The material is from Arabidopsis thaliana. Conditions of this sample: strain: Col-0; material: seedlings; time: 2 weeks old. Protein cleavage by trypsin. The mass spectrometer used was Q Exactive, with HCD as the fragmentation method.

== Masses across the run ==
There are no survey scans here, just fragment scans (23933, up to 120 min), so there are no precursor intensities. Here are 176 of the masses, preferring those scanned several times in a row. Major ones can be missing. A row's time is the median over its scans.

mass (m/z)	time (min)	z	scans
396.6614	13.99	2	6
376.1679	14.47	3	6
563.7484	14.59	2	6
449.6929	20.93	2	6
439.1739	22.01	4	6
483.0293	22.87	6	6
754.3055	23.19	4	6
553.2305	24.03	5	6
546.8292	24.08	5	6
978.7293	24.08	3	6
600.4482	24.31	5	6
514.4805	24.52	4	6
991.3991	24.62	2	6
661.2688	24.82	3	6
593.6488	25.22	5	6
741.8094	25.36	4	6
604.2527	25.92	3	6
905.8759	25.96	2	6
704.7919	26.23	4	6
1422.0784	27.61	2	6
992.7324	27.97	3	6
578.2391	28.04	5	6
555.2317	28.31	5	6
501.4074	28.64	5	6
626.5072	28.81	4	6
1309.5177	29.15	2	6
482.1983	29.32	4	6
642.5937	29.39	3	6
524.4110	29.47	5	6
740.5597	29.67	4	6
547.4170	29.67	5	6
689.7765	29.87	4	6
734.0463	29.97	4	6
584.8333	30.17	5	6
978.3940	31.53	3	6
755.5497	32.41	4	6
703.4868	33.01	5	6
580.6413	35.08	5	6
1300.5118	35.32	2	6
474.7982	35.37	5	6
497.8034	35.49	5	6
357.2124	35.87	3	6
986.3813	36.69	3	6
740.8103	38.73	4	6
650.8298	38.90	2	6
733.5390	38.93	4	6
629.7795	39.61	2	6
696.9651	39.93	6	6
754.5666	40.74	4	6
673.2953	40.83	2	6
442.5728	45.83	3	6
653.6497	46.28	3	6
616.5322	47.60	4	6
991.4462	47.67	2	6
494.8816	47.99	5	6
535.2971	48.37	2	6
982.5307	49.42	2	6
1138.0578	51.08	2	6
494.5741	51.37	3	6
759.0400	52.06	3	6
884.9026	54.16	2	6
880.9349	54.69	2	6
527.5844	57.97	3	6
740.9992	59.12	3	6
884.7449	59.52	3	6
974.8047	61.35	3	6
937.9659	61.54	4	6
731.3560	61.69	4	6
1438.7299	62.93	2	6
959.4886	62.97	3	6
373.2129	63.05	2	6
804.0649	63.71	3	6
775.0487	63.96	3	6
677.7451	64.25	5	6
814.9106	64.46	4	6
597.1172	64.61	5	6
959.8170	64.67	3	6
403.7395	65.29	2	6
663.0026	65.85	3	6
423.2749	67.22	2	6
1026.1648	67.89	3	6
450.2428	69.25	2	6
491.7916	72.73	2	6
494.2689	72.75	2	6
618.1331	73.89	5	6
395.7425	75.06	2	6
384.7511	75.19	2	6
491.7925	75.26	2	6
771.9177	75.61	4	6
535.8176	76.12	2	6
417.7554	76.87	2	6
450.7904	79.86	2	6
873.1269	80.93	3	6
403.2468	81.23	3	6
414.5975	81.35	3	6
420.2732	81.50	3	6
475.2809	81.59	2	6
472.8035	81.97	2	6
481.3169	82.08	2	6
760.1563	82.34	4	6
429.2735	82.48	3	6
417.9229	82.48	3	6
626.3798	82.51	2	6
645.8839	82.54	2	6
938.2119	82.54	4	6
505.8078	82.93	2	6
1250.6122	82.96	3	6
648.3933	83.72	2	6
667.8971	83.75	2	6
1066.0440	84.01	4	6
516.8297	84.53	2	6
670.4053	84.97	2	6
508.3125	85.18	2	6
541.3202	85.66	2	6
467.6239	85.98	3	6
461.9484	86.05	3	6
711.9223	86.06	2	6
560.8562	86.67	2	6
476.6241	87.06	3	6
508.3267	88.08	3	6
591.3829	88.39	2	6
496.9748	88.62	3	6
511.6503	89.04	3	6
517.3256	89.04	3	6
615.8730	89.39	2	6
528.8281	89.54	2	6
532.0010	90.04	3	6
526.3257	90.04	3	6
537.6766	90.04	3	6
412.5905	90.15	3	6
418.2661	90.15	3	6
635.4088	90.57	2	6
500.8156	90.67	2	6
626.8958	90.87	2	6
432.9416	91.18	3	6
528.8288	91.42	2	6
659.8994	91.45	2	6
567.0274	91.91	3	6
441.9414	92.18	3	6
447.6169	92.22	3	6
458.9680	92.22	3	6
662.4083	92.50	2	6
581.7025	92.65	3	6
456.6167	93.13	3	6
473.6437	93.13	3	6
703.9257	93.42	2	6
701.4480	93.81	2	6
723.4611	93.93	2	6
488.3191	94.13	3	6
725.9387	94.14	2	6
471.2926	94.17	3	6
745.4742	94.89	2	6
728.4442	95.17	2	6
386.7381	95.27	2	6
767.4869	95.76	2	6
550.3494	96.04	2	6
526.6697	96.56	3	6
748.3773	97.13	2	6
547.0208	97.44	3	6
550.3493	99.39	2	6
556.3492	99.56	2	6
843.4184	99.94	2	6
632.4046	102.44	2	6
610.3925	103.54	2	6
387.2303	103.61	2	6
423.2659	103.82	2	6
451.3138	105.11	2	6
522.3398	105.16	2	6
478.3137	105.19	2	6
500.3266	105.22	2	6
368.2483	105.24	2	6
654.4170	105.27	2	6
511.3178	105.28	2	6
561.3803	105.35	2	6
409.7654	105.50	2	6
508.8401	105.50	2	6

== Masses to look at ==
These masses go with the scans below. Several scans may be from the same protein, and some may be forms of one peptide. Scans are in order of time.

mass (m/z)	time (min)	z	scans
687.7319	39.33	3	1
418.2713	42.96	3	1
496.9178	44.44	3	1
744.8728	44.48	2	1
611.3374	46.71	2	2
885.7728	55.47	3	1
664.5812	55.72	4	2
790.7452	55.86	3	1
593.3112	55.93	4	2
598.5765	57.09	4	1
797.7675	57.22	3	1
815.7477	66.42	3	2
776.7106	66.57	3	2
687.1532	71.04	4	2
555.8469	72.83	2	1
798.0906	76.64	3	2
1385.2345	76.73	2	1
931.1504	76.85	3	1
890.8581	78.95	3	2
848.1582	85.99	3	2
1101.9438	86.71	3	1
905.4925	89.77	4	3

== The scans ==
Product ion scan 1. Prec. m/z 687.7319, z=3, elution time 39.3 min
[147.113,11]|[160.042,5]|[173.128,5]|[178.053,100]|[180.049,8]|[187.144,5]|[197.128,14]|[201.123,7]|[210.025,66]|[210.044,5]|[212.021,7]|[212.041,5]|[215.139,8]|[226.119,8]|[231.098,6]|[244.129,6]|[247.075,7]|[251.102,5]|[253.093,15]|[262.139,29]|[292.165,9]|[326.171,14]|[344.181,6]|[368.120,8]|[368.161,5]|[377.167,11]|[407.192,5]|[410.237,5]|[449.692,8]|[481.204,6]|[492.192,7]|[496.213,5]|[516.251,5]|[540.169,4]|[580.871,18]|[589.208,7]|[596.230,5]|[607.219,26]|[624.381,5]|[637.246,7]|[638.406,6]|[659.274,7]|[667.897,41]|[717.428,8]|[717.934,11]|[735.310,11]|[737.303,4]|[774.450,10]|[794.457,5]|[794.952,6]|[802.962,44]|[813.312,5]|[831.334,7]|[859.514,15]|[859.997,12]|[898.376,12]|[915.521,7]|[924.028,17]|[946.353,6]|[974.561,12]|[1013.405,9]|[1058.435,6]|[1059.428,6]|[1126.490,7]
ID: ITELGNVSSPPSKIPLRPR, 99%
Matched peaks: a2 at 187.144; b2-H2O at 197.128; b2 at 215.139; b3-H2O at 326.171; b3 at 344.181; int. PPSK at 410.237; y10++ at 580.871; y11++ at 624.381; y5 at 638.406; y12++ at 667.897; y13++ at 717.428; y13++ iso1 at 717.934; y14++ at 774.450; y15-NH3++ at 794.457; y15-NH3++ iso1 at 794.952; y15++ at 802.962; y16++ at 859.514; y17-NH3++ at 915.521; y17++ at 924.028; y18++ at 974.561

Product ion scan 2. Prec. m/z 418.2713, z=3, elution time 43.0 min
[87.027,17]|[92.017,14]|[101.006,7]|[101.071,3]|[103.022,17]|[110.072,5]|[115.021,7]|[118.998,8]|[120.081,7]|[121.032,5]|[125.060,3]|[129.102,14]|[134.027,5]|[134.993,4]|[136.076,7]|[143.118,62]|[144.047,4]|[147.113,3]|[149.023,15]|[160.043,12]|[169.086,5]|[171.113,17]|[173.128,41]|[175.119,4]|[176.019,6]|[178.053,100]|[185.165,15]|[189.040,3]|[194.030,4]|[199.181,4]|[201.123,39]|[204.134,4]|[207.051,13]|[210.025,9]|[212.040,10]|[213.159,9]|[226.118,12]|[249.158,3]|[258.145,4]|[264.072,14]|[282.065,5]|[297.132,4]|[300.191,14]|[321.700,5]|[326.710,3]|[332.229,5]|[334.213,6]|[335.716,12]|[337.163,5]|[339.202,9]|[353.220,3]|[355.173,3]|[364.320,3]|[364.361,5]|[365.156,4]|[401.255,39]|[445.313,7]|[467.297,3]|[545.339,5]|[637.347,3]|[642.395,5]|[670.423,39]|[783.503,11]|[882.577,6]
ID: AVSLVLPQLKGK, 99%
Matched peaks: immonium Q at 101.071; y1-H2O at 129.102; a2 at 143.118; y1 at 147.113; b2 at 171.113; y2 at 204.134; b3 at 258.145; int. VSL at 300.191; y3 at 332.229; y6++ at 335.716; int. LPQ at 339.202; b4-H2O at 353.220; y4 at 445.313; int. PQLK at 467.297; b11-NH3++ at 545.339; y6 at 670.423; y7 at 783.503; y8 at 882.577

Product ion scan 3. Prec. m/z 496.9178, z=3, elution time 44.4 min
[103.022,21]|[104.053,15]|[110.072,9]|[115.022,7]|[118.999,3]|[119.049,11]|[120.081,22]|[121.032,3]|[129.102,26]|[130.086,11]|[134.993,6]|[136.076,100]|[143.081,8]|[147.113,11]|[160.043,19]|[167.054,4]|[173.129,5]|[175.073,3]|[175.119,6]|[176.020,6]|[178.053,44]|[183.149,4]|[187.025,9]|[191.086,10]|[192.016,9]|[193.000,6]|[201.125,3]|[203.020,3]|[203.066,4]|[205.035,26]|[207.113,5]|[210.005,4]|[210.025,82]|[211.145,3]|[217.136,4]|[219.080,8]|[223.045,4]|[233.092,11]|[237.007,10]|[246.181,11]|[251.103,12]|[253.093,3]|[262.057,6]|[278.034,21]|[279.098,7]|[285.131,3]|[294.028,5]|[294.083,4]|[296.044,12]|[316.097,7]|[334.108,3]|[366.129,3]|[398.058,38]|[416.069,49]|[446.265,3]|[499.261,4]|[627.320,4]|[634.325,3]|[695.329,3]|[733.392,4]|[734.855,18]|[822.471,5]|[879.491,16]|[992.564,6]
ID: YDSMLGTFKAEVK, 99%
Matched peaks: immonium M at 104.053; immonium F at 120.081; y1-H2O at 129.102; y1-NH3 at 130.086; immonium Y at 136.076; y1 at 147.113; y2 at 246.181; a2 at 251.103; b2 at 279.098; int. DSM-H2O at 316.097; int. DSM at 334.108; b3 at 366.129; y7 at 822.471; y8 at 879.491

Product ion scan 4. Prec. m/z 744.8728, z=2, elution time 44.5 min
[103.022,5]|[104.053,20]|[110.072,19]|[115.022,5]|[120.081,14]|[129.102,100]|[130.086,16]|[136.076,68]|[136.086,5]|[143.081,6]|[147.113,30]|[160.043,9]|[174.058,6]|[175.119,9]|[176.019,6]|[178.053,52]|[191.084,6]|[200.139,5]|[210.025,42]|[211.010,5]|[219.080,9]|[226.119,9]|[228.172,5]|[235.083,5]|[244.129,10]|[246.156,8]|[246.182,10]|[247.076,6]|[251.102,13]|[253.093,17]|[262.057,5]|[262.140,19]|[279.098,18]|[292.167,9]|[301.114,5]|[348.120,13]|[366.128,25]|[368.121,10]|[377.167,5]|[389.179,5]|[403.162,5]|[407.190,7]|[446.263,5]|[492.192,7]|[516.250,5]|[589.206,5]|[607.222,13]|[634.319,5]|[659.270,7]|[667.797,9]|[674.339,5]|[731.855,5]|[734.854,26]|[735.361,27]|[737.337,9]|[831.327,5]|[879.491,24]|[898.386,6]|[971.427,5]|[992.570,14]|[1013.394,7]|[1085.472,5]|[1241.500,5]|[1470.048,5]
Same neutral mass as scan 3, at another charge and at about the same time. The peaks in common include scan 3's b2, b3, y1, y2 and y8.
ID: YDSMLGTFKAEVK, 99%
Matched peaks: immonium M at 104.053; immonium F at 120.081; y1-H2O at 129.102; y1-NH3 at 130.086; immonium Y at 136.076; y1 at 147.113; y2-H2O at 228.172; y2 at 246.182; a2 at 251.102; b2 at 279.098; b3-H2O at 348.120; b3 at 366.128; y4 at 446.263; y8 at 879.491; y9 at 992.570

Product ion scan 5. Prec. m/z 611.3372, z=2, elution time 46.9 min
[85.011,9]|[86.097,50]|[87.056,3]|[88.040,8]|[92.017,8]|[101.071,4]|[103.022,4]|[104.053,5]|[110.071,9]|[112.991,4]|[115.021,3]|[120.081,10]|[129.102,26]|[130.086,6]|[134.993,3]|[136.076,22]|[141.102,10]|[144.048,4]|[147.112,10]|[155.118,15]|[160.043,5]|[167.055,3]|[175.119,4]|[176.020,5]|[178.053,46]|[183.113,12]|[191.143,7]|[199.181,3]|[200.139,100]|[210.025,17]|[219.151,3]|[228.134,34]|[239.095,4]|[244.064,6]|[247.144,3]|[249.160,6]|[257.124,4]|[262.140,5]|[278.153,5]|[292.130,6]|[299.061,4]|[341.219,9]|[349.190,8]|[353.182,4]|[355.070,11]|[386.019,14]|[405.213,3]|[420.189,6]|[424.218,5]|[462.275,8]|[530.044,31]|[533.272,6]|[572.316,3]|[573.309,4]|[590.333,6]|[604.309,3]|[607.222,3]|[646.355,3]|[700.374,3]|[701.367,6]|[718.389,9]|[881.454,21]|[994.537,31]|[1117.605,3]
ID: NILYQQLAMK, 99%
Matched peaks: immonium L/I at 86.097; a1 at 87.056; immonium Q at 101.071; immonium M at 104.053; y1-H2O at 129.102; y1-NH3 at 130.086; immonium Y at 136.076; y1 at 147.112; a2 at 200.139; b2 at 228.134; int. QQ at 257.124; y2 at 278.153; int. YQ at 292.130; b3 at 341.219; y3 at 349.190; int. LYQ at 405.213; int. YQQ at 420.189; y4 at 462.275; int. LYQQ at 533.272; y5-NH3 at 573.309; y5 at 590.333; y6-NH3 at 701.367; y6 at 718.389; y7 at 881.454; y8 at 994.537

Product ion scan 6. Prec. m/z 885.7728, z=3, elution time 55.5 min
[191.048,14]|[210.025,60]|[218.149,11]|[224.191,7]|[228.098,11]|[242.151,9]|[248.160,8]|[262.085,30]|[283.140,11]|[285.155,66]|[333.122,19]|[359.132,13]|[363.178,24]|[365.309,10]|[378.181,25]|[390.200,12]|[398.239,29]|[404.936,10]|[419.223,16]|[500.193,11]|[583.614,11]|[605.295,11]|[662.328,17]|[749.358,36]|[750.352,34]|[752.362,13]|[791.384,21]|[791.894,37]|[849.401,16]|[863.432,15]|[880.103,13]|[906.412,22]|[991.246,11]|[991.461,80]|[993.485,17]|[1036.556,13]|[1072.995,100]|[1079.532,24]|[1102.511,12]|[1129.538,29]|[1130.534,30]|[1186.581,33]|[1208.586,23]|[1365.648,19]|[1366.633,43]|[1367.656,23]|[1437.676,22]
ID: GVQLLYGLDDLPRPSQMEQHC[Carbamidomethyl]AK, 90%
Matched peaks: y2 at 218.149; b3 at 285.155; y3 at 378.181; b4 at 398.239; y13++ at 791.384; precursor-NH3+++ at 880.103; y15++ at 906.412; y17++ at 991.461; y18++ at 1072.995; y19++ at 1129.538

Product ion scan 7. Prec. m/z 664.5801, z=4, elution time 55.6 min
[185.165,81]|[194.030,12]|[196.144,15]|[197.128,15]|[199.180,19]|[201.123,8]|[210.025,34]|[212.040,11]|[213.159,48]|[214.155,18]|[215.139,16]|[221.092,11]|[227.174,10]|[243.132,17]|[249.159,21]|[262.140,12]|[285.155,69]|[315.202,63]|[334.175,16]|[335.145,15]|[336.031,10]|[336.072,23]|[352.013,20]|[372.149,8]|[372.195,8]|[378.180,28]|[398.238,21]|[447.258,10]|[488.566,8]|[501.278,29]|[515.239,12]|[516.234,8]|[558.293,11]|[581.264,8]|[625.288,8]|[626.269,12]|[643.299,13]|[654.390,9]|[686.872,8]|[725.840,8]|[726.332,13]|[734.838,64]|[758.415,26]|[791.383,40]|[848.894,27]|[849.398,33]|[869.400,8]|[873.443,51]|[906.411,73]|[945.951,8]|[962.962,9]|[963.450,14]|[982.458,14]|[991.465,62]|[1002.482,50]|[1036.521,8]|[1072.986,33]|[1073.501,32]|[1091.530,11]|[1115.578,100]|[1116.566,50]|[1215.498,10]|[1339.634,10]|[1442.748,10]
Same neutral mass as scan 6, in a different charge state and at about the same time. Shared peaks include that scan's b3, b4, y3, y13++, y15++, y17++ and y18++.
ID: GVQLLYGLDDLPRPSQMEQHC[Carbamidomethyl]AK, 99%
Matched peaks: y2-NH3 at 201.123; b3 at 285.155; int. LYG at 334.175; y3 at 378.180; b4 at 398.238; int. LLYG at 447.258; y4 at 515.239; y5-NH3 at 626.269; y5 at 643.299; y12-H2O++ at 725.840; y12-NH3++ at 726.332; y12++ at 734.838; y13++ at 791.383; y14++ at 848.894; y14++ iso1 at 849.398; y15++ at 906.411; y16++ at 962.962; y17-H2O++ at 982.458; y17++ at 991.465; y18++ at 1072.986

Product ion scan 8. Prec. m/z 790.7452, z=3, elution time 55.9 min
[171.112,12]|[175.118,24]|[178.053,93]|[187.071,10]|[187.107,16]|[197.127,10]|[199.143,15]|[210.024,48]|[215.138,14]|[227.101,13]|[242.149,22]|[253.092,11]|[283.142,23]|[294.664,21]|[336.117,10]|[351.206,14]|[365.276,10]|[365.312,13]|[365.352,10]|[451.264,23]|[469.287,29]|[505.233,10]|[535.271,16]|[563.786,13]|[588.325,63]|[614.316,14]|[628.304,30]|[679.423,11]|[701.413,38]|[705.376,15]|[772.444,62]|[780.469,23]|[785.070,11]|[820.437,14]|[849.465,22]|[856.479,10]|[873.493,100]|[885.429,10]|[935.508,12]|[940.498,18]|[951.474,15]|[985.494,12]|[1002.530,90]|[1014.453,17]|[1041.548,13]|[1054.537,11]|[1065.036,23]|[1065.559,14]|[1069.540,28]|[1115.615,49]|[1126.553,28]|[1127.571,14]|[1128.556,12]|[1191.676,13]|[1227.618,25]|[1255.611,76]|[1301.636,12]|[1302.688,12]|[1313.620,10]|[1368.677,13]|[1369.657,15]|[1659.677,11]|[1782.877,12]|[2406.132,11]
ID: IQARPLTC[Carbamidomethyl]EGELETAIHYLR, 99%
Matched peaks: y1 at 175.118; int. EG at 187.071; int. LT-H2O at 197.127; int. LT at 215.138; b2 at 242.149; y4++ at 294.664; y5++ at 351.206; y3 at 451.264; b4 at 469.287; b9++ at 535.271; b10++ at 563.786; y4 at 588.325; y10-NH3++ at 614.316; b11++ at 628.304; b6 at 679.423; y5 at 701.413; y6 at 772.444; b7 at 780.469; precursor-NH3+++ at 785.070; y7 at 873.493; b8 at 940.498; y16++ at 951.474; y8-NH3 at 985.494; y8 at 1002.530; a9 at 1041.548; y18++ at 1065.036; b9 at 1069.540; y9 at 1115.615; b10 at 1126.553; y10-NH3 at 1227.618; b11 at 1255.611; b12 at 1368.677; b16 at 1782.877

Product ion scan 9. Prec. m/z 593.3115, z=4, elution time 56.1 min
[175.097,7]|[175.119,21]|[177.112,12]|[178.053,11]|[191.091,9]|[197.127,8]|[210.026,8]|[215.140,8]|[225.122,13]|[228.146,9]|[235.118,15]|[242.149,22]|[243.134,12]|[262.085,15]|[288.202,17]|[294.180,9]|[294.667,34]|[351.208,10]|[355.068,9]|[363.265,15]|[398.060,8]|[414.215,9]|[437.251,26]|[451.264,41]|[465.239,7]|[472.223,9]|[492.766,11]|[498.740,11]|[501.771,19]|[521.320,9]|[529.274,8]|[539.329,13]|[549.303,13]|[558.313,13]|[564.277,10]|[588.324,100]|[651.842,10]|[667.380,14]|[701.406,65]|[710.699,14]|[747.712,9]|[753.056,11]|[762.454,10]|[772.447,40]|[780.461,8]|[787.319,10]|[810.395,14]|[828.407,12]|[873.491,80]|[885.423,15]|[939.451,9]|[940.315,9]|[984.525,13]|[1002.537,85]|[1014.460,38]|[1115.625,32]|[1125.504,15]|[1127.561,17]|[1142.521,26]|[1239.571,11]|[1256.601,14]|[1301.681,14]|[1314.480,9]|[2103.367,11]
The same neutral mass as scan 8, in a different charge state and at about the same time. Recurring here: that scan's y4, y4++, y5, y5++, y6, y7, y8 and y9.
ID: IQARPLTC[Carbamidomethyl]EGELETAIHYLR, 99%
Matched peaks: y1 at 175.119; int. LT-H2O at 197.127; int. LT at 215.140; b2-NH3 at 225.122; int. AR at 228.146; b2 at 242.149; int. EL at 243.134; int. TC[Carbamidomethyl] at 262.085; y2 at 288.202; y4++ at 294.667; y5++ at 351.208; int. IHY at 414.215; y7++ at 437.251; y3 at 451.264; int. PLTC[Carbamidomethyl] at 472.223; y8-H2O++ at 492.766; y8++ at 501.771; y9-H2O++ at 549.303; y9++ at 558.313; y4 at 588.324; y5 at 701.406; y19+++ at 753.056; b7-H2O at 762.454; y6 at 772.447; b7 at 780.461; y7 at 873.491; y8-H2O at 984.525; y8 at 1002.537; y9 at 1115.625; y11 at 1301.681

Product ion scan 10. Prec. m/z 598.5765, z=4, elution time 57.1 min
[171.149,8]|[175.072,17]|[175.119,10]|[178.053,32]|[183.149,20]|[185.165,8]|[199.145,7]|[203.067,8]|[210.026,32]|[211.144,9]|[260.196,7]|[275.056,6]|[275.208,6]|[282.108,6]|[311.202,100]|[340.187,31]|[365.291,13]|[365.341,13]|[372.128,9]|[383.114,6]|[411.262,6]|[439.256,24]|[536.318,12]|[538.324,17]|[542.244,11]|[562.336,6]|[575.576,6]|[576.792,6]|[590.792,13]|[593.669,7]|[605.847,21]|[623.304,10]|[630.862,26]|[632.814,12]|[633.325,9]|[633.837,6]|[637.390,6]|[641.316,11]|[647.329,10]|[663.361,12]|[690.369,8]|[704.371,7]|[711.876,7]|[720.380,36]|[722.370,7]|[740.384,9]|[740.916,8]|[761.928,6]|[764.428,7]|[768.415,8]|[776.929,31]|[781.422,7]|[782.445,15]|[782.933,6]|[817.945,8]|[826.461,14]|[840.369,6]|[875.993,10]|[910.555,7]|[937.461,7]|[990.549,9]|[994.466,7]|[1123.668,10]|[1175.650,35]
ID: DSPLEVVVLNDSGGVKNASHLLK, 99%
Matched peaks: a2 at 175.072; b2 at 203.067; y2 at 260.196; b3-H2O at 282.108; int. PLE at 340.187; int. PLEV at 439.256; int. PLEVV at 538.324; b5 at 542.244; y11++ at 562.336; y12++ at 605.847; b6-H2O at 623.304; int. PLEVVV at 637.390; b6 at 641.316; y13++ at 663.361; y14-NH3++ at 711.876; y14++ at 720.380; b7-H2O at 722.370; b7 at 740.384; y7-H2O at 764.428; y15-NH3++ at 768.415; y15++ at 776.929; y7 at 782.445; y16-NH3++ at 817.945; y16++ at 826.461; y17++ at 875.993; y8 at 910.555; y11 at 1123.668

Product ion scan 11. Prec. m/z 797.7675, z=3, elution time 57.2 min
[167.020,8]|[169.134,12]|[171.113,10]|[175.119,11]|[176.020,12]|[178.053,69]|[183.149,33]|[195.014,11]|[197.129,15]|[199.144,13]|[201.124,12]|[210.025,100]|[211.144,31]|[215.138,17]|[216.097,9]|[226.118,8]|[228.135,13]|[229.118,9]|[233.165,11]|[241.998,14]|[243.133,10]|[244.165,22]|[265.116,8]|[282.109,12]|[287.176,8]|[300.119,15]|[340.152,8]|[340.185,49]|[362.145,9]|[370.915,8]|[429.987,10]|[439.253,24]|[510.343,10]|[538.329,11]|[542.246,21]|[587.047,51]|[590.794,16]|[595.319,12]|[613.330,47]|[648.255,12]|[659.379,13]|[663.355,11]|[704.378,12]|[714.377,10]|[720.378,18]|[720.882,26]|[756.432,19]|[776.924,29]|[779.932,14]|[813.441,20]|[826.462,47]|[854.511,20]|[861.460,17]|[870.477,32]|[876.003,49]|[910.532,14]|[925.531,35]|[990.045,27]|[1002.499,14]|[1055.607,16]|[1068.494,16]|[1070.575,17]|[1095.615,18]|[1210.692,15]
Same neutral mass as scan 10, in a different charge state and at about the same time. Shared peaks include scan 10's b5, y13++, y14++, y15++, y16++ and y17++.
ID: DSPLEVVVLNDSGGVKNASHLLK, 99%
Matched peaks: b3-H2O at 282.109; b3 at 300.119; int. PLE at 340.185; int. PLEV at 439.253; y4 at 510.343; b5 at 542.246; y13++ at 663.355; y14++ at 720.378; y14++ iso1 at 720.882; y15++ at 776.924; y16++ at 826.462; y17++ at 876.003; y8 at 910.532; y18++ at 925.531; y19++ at 990.045; y12 at 1210.692

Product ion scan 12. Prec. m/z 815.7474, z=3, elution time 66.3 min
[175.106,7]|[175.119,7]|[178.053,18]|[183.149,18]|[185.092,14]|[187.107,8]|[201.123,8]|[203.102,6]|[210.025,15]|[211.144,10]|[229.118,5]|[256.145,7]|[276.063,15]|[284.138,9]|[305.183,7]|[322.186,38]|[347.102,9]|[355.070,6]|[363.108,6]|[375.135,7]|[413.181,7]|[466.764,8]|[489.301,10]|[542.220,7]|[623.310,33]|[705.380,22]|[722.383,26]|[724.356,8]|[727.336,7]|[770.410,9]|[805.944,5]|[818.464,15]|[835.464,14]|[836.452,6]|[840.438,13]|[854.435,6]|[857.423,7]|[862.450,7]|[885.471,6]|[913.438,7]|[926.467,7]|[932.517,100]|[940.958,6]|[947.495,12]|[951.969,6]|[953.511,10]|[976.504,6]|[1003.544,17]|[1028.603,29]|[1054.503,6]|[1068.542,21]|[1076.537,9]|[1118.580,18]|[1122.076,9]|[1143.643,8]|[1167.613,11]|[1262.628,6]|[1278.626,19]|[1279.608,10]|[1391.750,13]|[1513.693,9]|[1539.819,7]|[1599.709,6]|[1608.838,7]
ID: AANGPMKGILDVC[Carbamidomethyl]DAPLVSVDFR, 99%
Matched peaks: y1 at 175.119; int. PL-CO at 183.149; int. VS at 187.107; int. LD-CO at 201.123; int. PL at 211.144; int. LD at 229.118; int. C[Carbamidomethyl]D at 276.063; y2 at 322.186; int. C[Carbamidomethyl]DA at 347.102; int. DVC[Carbamidomethyl] at 375.135; y8++ at 466.764; y5 at 623.310; y6 at 722.383; y7 at 835.464; b9 at 840.438; y8 at 932.517; b10 at 953.511; y9 at 1003.544; b11 at 1068.542; y10 at 1118.580; b12 at 1167.613; y11 at 1278.626; b15 at 1513.693

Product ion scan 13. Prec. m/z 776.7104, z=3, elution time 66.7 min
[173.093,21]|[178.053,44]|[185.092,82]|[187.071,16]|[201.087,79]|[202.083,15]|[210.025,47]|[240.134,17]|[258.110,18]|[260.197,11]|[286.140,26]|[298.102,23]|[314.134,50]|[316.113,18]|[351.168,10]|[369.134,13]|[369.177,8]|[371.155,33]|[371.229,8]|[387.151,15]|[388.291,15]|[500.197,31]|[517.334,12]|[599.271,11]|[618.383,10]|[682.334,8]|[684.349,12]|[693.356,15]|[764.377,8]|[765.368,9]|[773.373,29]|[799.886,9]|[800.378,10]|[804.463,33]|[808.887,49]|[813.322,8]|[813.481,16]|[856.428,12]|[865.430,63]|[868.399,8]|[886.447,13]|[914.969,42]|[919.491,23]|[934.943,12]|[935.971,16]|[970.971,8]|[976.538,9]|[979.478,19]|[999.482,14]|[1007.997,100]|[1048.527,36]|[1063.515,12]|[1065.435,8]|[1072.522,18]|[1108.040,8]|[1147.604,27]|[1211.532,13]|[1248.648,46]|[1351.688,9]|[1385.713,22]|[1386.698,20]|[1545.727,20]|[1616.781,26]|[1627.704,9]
ID: [Acetyl]-AAEGEVIAC[Carbamidomethyl]HTVEDWTEKLK, 99%
Matched peaks: int. AE-CO at 173.093; b2 at 185.092; int. EG at 187.071; int. AE at 201.087; int. AEG at 258.110; y2 at 260.197; a3 at 286.140; int. EGE-H2O at 298.102; b3 at 314.134; int. EGE at 316.113; int. AC[Carbamidomethyl]H at 369.134; b4 at 371.155; int. EKL at 371.229; int. AEGE at 387.151; y3 at 388.291; b5 at 500.197; y4 at 517.334; b6 at 599.271; y5 at 618.383; y11-H2O++ at 684.349; y11++ at 693.356; y12-H2O++ at 764.377; b8-H2O at 765.368; y12++ at 773.373; y13-H2O++ at 799.886; y13-NH3++ at 800.378; y6 at 804.463; y13++ at 808.887; y14-H2O++ at 856.428; y14++ at 865.430; y15++ at 914.969; y7 at 919.491; y16-NH3++ at 970.971; y16++ at 979.478; y17-NH3++ at 999.482; y17++ at 1007.997; y8 at 1048.527; y18-H2O++ at 1063.515; y18++ at 1072.522; y19++ at 1108.040; y9 at 1147.604; y10 at 1248.648; y11 at 1385.713; y12 at 1545.727; y13 at 1616.781

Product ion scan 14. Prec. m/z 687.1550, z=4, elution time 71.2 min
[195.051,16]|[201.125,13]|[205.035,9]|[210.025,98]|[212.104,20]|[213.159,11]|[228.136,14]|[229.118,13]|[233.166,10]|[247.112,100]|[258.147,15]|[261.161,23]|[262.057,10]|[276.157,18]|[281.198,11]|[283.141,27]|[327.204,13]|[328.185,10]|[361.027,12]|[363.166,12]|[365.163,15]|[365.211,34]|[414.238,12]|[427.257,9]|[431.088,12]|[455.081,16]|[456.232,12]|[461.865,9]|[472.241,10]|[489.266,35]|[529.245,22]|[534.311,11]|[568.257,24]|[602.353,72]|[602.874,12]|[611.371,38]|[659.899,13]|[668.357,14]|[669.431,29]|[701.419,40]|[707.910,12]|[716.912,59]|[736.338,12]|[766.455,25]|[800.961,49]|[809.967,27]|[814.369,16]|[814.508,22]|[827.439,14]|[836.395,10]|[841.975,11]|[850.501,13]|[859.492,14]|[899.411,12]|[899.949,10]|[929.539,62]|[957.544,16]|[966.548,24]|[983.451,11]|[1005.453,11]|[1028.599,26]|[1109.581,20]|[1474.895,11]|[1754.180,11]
ID: GKLN[Deamidated]GIALRVPTPNVSVVDLVINVEK, 95%
Matched peaks: int. LN[Deamidated]-CO at 201.125; int. PN at 212.104; int. LV at 213.159; int. IN at 228.136; int. LN[Deamidated] at 229.118; y2-H2O at 258.147; y2 at 276.157; b3-H2O at 281.198; int. VIN at 327.204; b4 at 414.238; int. VVDL at 427.257; y4-NH3 at 472.241; y4 at 489.266; y5 at 602.353; b12++ at 611.371; b13++ at 659.899; y6 at 701.419; b14-H2O++ at 707.910; b14++ at 716.912; b15++ at 766.455; b16-H2O++ at 800.961; b16++ at 809.967; y7 at 814.508; b17-H2O++ at 850.501; b17++ at 859.492; y8 at 929.539; b19-H2O++ at 957.544; b19++ at 966.548; y9 at 1028.599

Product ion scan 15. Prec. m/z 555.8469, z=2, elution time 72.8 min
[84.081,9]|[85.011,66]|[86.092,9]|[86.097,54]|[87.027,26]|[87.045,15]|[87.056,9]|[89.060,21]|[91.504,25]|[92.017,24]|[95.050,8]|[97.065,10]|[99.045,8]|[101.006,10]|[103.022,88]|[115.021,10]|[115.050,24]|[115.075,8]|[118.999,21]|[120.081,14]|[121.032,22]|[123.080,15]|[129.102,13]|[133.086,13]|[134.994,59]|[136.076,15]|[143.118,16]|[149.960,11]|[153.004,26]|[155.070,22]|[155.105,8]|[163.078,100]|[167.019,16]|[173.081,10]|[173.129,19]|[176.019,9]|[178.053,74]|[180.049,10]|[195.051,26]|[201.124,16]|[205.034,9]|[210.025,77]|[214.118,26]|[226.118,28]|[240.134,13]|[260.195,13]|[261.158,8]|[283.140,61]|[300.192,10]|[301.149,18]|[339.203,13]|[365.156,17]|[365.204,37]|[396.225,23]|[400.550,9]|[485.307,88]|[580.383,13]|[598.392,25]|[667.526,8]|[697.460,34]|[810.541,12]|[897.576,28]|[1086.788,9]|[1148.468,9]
ID: [Carbamyl]-AVSLVLPQLK, 85%
Matched peaks: immonium K-NH3 at 84.081; immonium L/I at 86.097; a1 at 87.056; b1 at 115.050; y1-H2O at 129.102; b2 at 214.118; y2 at 260.195; b3-H2O at 283.140; int. VSL at 300.192; b3 at 301.149; int. LPQ at 339.203; b4-H2O at 396.225; y4 at 485.307; y5 at 598.392; y6 at 697.460; y7 at 810.541; y8 at 897.576

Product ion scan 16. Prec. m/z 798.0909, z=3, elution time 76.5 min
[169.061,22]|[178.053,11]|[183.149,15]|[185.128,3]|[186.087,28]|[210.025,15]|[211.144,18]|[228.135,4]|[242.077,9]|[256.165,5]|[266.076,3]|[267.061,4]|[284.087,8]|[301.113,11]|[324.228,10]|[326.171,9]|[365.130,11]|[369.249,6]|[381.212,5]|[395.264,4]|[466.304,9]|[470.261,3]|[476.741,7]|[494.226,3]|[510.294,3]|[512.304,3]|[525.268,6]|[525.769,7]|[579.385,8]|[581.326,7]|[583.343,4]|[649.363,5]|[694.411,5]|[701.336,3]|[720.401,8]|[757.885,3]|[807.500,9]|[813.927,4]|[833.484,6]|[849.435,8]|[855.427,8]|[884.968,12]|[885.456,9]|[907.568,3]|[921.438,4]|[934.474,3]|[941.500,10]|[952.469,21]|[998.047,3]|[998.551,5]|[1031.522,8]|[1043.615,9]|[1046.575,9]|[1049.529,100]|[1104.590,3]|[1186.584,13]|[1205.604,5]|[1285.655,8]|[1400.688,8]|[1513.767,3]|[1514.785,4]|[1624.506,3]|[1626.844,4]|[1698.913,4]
ID: NADPLLAALIDVHPPPTFESFK, 99%
Matched peaks: b2-NH3 at 169.061; int. PL-CO at 183.149; int. LA at 185.128; b2 at 186.087; int. PL at 211.144; int. LAA at 256.165; b3-NH3 at 284.087; b3 at 301.113; int. PLL at 324.228; int. DPL at 326.171; int. LLAA at 369.249; y3 at 381.212; int. PLLA at 395.264; int. PLLAA at 466.304; y8++ at 476.741; b5-NH3 at 494.226; y9++ at 525.268; y9++ iso1 at 525.769; int. PLLAAL at 579.385; y14++ at 813.927; y7 at 855.427; y16++ at 884.968; y8-H2O at 934.474; y17++ at 941.500; y8 at 952.469; y18++ at 998.047; y18++ iso1 at 998.551; y9-H2O at 1031.522; y19++ at 1046.575; y9 at 1049.529; y10 at 1186.584; y11 at 1285.655; y12 at 1400.688; y13 at 1513.767; y14 at 1626.844

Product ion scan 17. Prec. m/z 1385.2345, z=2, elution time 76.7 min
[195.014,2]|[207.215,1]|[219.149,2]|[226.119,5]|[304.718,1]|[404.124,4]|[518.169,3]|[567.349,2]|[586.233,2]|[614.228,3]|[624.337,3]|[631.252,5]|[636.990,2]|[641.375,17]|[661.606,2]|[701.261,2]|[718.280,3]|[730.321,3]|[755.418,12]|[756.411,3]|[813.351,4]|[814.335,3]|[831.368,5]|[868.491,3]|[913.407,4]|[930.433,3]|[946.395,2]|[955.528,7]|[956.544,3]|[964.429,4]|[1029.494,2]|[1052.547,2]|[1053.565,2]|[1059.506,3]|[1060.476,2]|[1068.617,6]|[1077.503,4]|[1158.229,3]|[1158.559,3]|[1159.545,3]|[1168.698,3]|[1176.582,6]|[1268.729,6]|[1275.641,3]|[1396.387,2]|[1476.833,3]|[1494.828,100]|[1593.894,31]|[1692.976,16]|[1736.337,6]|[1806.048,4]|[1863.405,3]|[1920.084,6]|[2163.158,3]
ID: FVSLC[Carbamidomethyl]GGENLVVPETVLSLNPQQLR, 99%
Matched peaks: a2 at 219.149; int. PQ at 226.119; int. C[Carbamidomethyl]GGE at 404.124; y5-NH3 at 624.337; y5 at 641.375; y6 at 755.418; y7 at 868.491; b9-H2O at 946.395; y8 at 955.528; b9 at 964.429; y19++ at 1053.565; b10-H2O at 1059.506; b10-NH3 at 1060.476; y9 at 1068.617; b10 at 1077.503; b11-H2O at 1158.559; b11-NH3 at 1159.545; b11 at 1176.582; y11 at 1268.729; b12 at 1275.641; y13-H2O at 1476.833; y13 at 1494.828; y14 at 1593.894; y15 at 1692.976; y16 at 1806.048; y17 at 1920.084; y20 at 2163.158

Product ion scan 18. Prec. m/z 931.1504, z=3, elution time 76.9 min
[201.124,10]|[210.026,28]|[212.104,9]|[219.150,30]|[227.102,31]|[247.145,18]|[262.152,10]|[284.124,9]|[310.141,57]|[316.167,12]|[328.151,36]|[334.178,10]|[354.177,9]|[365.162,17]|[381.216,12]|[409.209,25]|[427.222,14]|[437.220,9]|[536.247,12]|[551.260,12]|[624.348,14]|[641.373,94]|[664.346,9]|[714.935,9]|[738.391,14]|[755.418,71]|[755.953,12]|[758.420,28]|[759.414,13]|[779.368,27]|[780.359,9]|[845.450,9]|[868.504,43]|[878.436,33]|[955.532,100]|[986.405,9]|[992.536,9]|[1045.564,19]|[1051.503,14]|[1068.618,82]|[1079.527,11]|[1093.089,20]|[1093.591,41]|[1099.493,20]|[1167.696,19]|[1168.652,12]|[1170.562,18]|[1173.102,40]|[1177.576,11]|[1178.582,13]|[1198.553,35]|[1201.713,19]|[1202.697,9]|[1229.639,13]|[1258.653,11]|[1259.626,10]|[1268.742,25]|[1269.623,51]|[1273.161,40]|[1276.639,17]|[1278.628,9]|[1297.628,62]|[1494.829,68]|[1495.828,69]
Relative to scan 17, this peptide measures about 21.97 Da heavier. The peaks in common include scan 17's y5, y6, y7, y8, y9, y11 and y13. Shifted by that mass: scan 17's b9 to 986.405, b10 to 1099.493, b11 to 1198.553, b12 to 1297.628.
ID: FVSLC[Carbamidomethyl]GGENLVVPETVLSLNPQQLR with a sodium ion in place of a proton (+21.982 Da) (unlocalised), 90%
Matched peaks: int. SL at 201.124; int. NP at 212.104; a2 at 219.150; int. PE at 227.102; b2 at 247.145; int. PET-H2O at 310.141; b3-H2O at 316.167; int. PET at 328.151; b3 at 334.178; int. PQQ at 354.177; int. VPET at 427.222; y5-NH3 at 624.348; y5 at 641.373; y6-NH3 at 738.391; y6 at 755.418; y7 at 868.504; y8 at 955.532; b9 at 986.405; y9 at 1068.618; y20++ at 1093.089; y20++ iso1 at 1093.591; b10 at 1099.493; y10 at 1167.696; a11 at 1170.562; y21++ at 1173.102; b11 at 1198.553; y22++ at 1229.639; y11 at 1268.742; a12 at 1269.623; y23++ at 1273.161; b12 at 1297.628; y13 at 1494.829; y13 iso1 at 1495.828

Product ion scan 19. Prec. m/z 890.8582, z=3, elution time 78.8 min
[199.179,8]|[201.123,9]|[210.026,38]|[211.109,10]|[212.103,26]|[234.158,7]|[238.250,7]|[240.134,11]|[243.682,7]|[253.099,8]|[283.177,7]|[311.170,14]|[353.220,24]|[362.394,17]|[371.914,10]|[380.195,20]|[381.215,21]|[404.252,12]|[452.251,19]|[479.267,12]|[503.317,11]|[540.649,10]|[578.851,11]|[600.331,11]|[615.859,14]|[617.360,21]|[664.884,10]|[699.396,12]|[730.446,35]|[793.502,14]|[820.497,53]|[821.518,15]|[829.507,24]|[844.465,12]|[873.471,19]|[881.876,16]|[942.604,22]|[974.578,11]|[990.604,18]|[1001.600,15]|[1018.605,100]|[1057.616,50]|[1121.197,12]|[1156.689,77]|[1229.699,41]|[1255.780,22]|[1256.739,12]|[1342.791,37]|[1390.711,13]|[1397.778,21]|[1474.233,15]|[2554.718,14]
ID: LN[Ammonia-loss]GIALRVPTPNVSVVDLVINVEKK, 70%
Matched peaks: b2 at 211.109; int. PN at 212.103; a3 at 240.134; int. PNV at 311.170; a4 at 353.220; b4 at 381.215; y3 at 404.252; b5 at 452.251; y4 at 503.317; y10++ at 578.851; y5-NH3 at 600.331; y5 at 617.360; b13++ at 664.884; b14-H2O++ at 699.396; y6 at 730.446; b8 at 820.497; y7 at 829.507; y8 at 942.604; a10 at 990.604; b10 at 1018.605; y9 at 1057.616; y10 at 1156.689; b12 at 1229.699; y11 at 1255.780; y12 at 1342.791; b14-H2O at 1397.778

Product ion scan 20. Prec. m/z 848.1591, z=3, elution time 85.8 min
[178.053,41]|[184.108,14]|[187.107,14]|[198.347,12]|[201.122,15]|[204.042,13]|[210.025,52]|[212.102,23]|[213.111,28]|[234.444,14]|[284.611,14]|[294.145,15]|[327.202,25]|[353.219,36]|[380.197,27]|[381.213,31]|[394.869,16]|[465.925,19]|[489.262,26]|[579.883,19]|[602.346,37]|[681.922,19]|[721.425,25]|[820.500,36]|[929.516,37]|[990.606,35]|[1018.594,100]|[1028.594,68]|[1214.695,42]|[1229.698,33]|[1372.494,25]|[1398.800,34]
ID: LN[Ammonia-loss]GIALRVPTPNVSVVDLVINVEK, 35%
Matched peaks: int. PN-CO at 184.108; int. VS at 187.107; int. PN at 212.102; int. VIN at 327.202; a4 at 353.219; b4 at 381.213; y4 at 489.262; y5 at 602.346; b7 at 721.425; b8 at 820.500; y8 at 929.516; a10 at 990.606; b10 at 1018.594; y9 at 1028.594; y11 at 1214.695; b12 at 1229.698

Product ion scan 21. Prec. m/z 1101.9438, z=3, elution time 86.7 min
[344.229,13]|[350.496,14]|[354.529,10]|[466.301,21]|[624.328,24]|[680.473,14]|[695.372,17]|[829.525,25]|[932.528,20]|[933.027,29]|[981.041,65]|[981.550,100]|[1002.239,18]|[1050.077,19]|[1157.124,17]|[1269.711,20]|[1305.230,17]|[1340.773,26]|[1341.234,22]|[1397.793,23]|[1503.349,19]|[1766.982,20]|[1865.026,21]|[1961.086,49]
Relative to scan 16, the neutral mass is about 911.56 Da heavier. Shifted by that mass, divided by the ion's charge: that scan's y7 to 1766.982 (y15 here), y8++ to 932.528 (y16++ here), y9 to 1961.086 (y17 here), y9++ to 981.041 (y17++ here), y14++ to 1269.711 (y22++ here).
ID: NADPLLAALIDVHPPPTFESFKTPFLALIR, 60%
Matched peaks: int. PLLAA at 466.301; b6 at 624.328; b7 at 695.372; y7 at 829.525; y16++ at 932.528; y16++ iso1 at 933.027; y17++ at 981.041; y17++ iso1 at 981.550; y22++ at 1269.711; y23++ at 1305.230; y15 at 1766.982; b18-H2O at 1865.026; y17 at 1961.086

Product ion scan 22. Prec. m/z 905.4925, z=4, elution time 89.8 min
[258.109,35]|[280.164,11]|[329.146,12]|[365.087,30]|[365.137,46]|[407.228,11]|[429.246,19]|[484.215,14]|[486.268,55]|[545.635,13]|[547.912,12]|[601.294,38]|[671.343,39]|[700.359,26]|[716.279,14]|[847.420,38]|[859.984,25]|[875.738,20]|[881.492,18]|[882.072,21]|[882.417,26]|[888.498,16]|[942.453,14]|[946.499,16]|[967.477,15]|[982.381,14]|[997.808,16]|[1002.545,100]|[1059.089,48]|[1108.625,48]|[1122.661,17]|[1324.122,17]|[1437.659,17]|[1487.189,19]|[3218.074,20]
ID: VVSNRDPLKLPWAELGIDIVIEGTGVFVDGPGAGK, 90%
Matched peaks: y5 at 429.246; int. PWAE at 484.215; y6 at 486.268; y7 at 601.294; b6 at 671.343; y8 at 700.359; b15++ at 859.984; b8 at 881.492; b16++ at 888.498; y10 at 946.499; b18++ at 1002.545; b19++ at 1059.089; b20++ at 1108.625; b10 at 1122.661

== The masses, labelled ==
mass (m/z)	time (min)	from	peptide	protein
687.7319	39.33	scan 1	ITELGNVSSPPSKIPLRPR	F18O14.25 (Q9LN45)
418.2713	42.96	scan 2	AVSLVLPQLKGK	GAPB
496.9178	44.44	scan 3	YDSMLGTFKAEVK	GAPB
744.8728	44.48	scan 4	YDSMLGTFKAEVK	GAPB
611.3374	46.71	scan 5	NILYQQLAMK	F18O14.25 (Q9LN45)
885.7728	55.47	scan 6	GVQLLYGLDDLPRPSQMEQHC[Carbamidomethyl]AK	F18O14.25 (Q9LN45)
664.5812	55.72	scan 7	GVQLLYGLDDLPRPSQMEQHC[Carbamidomethyl]AK	F18O14.25 (Q9LN45)
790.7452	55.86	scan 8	IQARPLTC[Carbamidomethyl]EGELETAIHYLR	F18O14.25 (Q9LN45)
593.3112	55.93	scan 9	IQARPLTC[Carbamidomethyl]EGELETAIHYLR	F18O14.25 (Q9LN45)
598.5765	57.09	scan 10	DSPLEVVVLNDSGGVKNASHLLK	GAPB
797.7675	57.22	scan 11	DSPLEVVVLNDSGGVKNASHLLK	GAPB
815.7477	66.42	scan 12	AANGPMKGILDVC[Carbamidomethyl]DAPLVSVDFR	GAPB
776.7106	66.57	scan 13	[Acetyl]-AAEGEVIAC[Carbamidomethyl]HTVEDWTEKLK	TRX3
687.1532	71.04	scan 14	GKLN[Deamidated]GIALRVPTPNVSVVDLVINVEK	GAPB
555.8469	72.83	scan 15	[Carbamyl]-AVSLVLPQLK	GAPB
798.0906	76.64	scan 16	NADPLLAALIDVHPPPTFESFK	F18O14.25 (Q9LN45)
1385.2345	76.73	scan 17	FVSLC[Carbamidomethyl]GGENLVVPETVLSLNPQQLR	F18O14.25 (Q9LN45)
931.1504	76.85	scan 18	FVSLC[Carbamidomethyl]GGENLVVPETVLSLNPQQLR, carrying a sodium ion in place of a proton (+21.982 Da) at an undetermined site	F18O14.25 (Q9LN45)
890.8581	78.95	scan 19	LN[Ammonia-loss]GIALRVPTPNVSVVDLVINVEKK (uncertain)	GAPB, if the peptide is right
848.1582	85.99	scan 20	LN[Ammonia-loss]GIALRVPTPNVSVVDLVINVEK (only a guess)	GAPB, if the peptide is right
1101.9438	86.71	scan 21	NADPLLAALIDVHPPPTFESFKTPFLALIR (uncertain)	F18O14.25 (Q9LN45), if the peptide is right
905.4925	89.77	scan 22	VVSNRDPLKLPWAELGIDIVIEGTGVFVDGPGAGK	GAPB

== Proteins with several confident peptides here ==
- Scans 1, 5, 6, 7, 8, 9, 16, 17 and 18: 6 peptides of F18O14.25 (Q9LN45). These scans cover residues 57-75, 128-169, 178-187, 196-220 and 296-318 of its 1314 residues. Scan 21 may belong here too.
- Scans 2, 3, 4, 10, 11, 12, 14, 15 and 22: 7 peptides of Glyceraldehyde-3-phosphate dehydrogenase GAPB, chloroplastic (GAPB, P25857). These scans cover residues 105-140, 156-190, 298-333 and 348-370 of its 447 residues. Scans 19 and 20 may belong here too.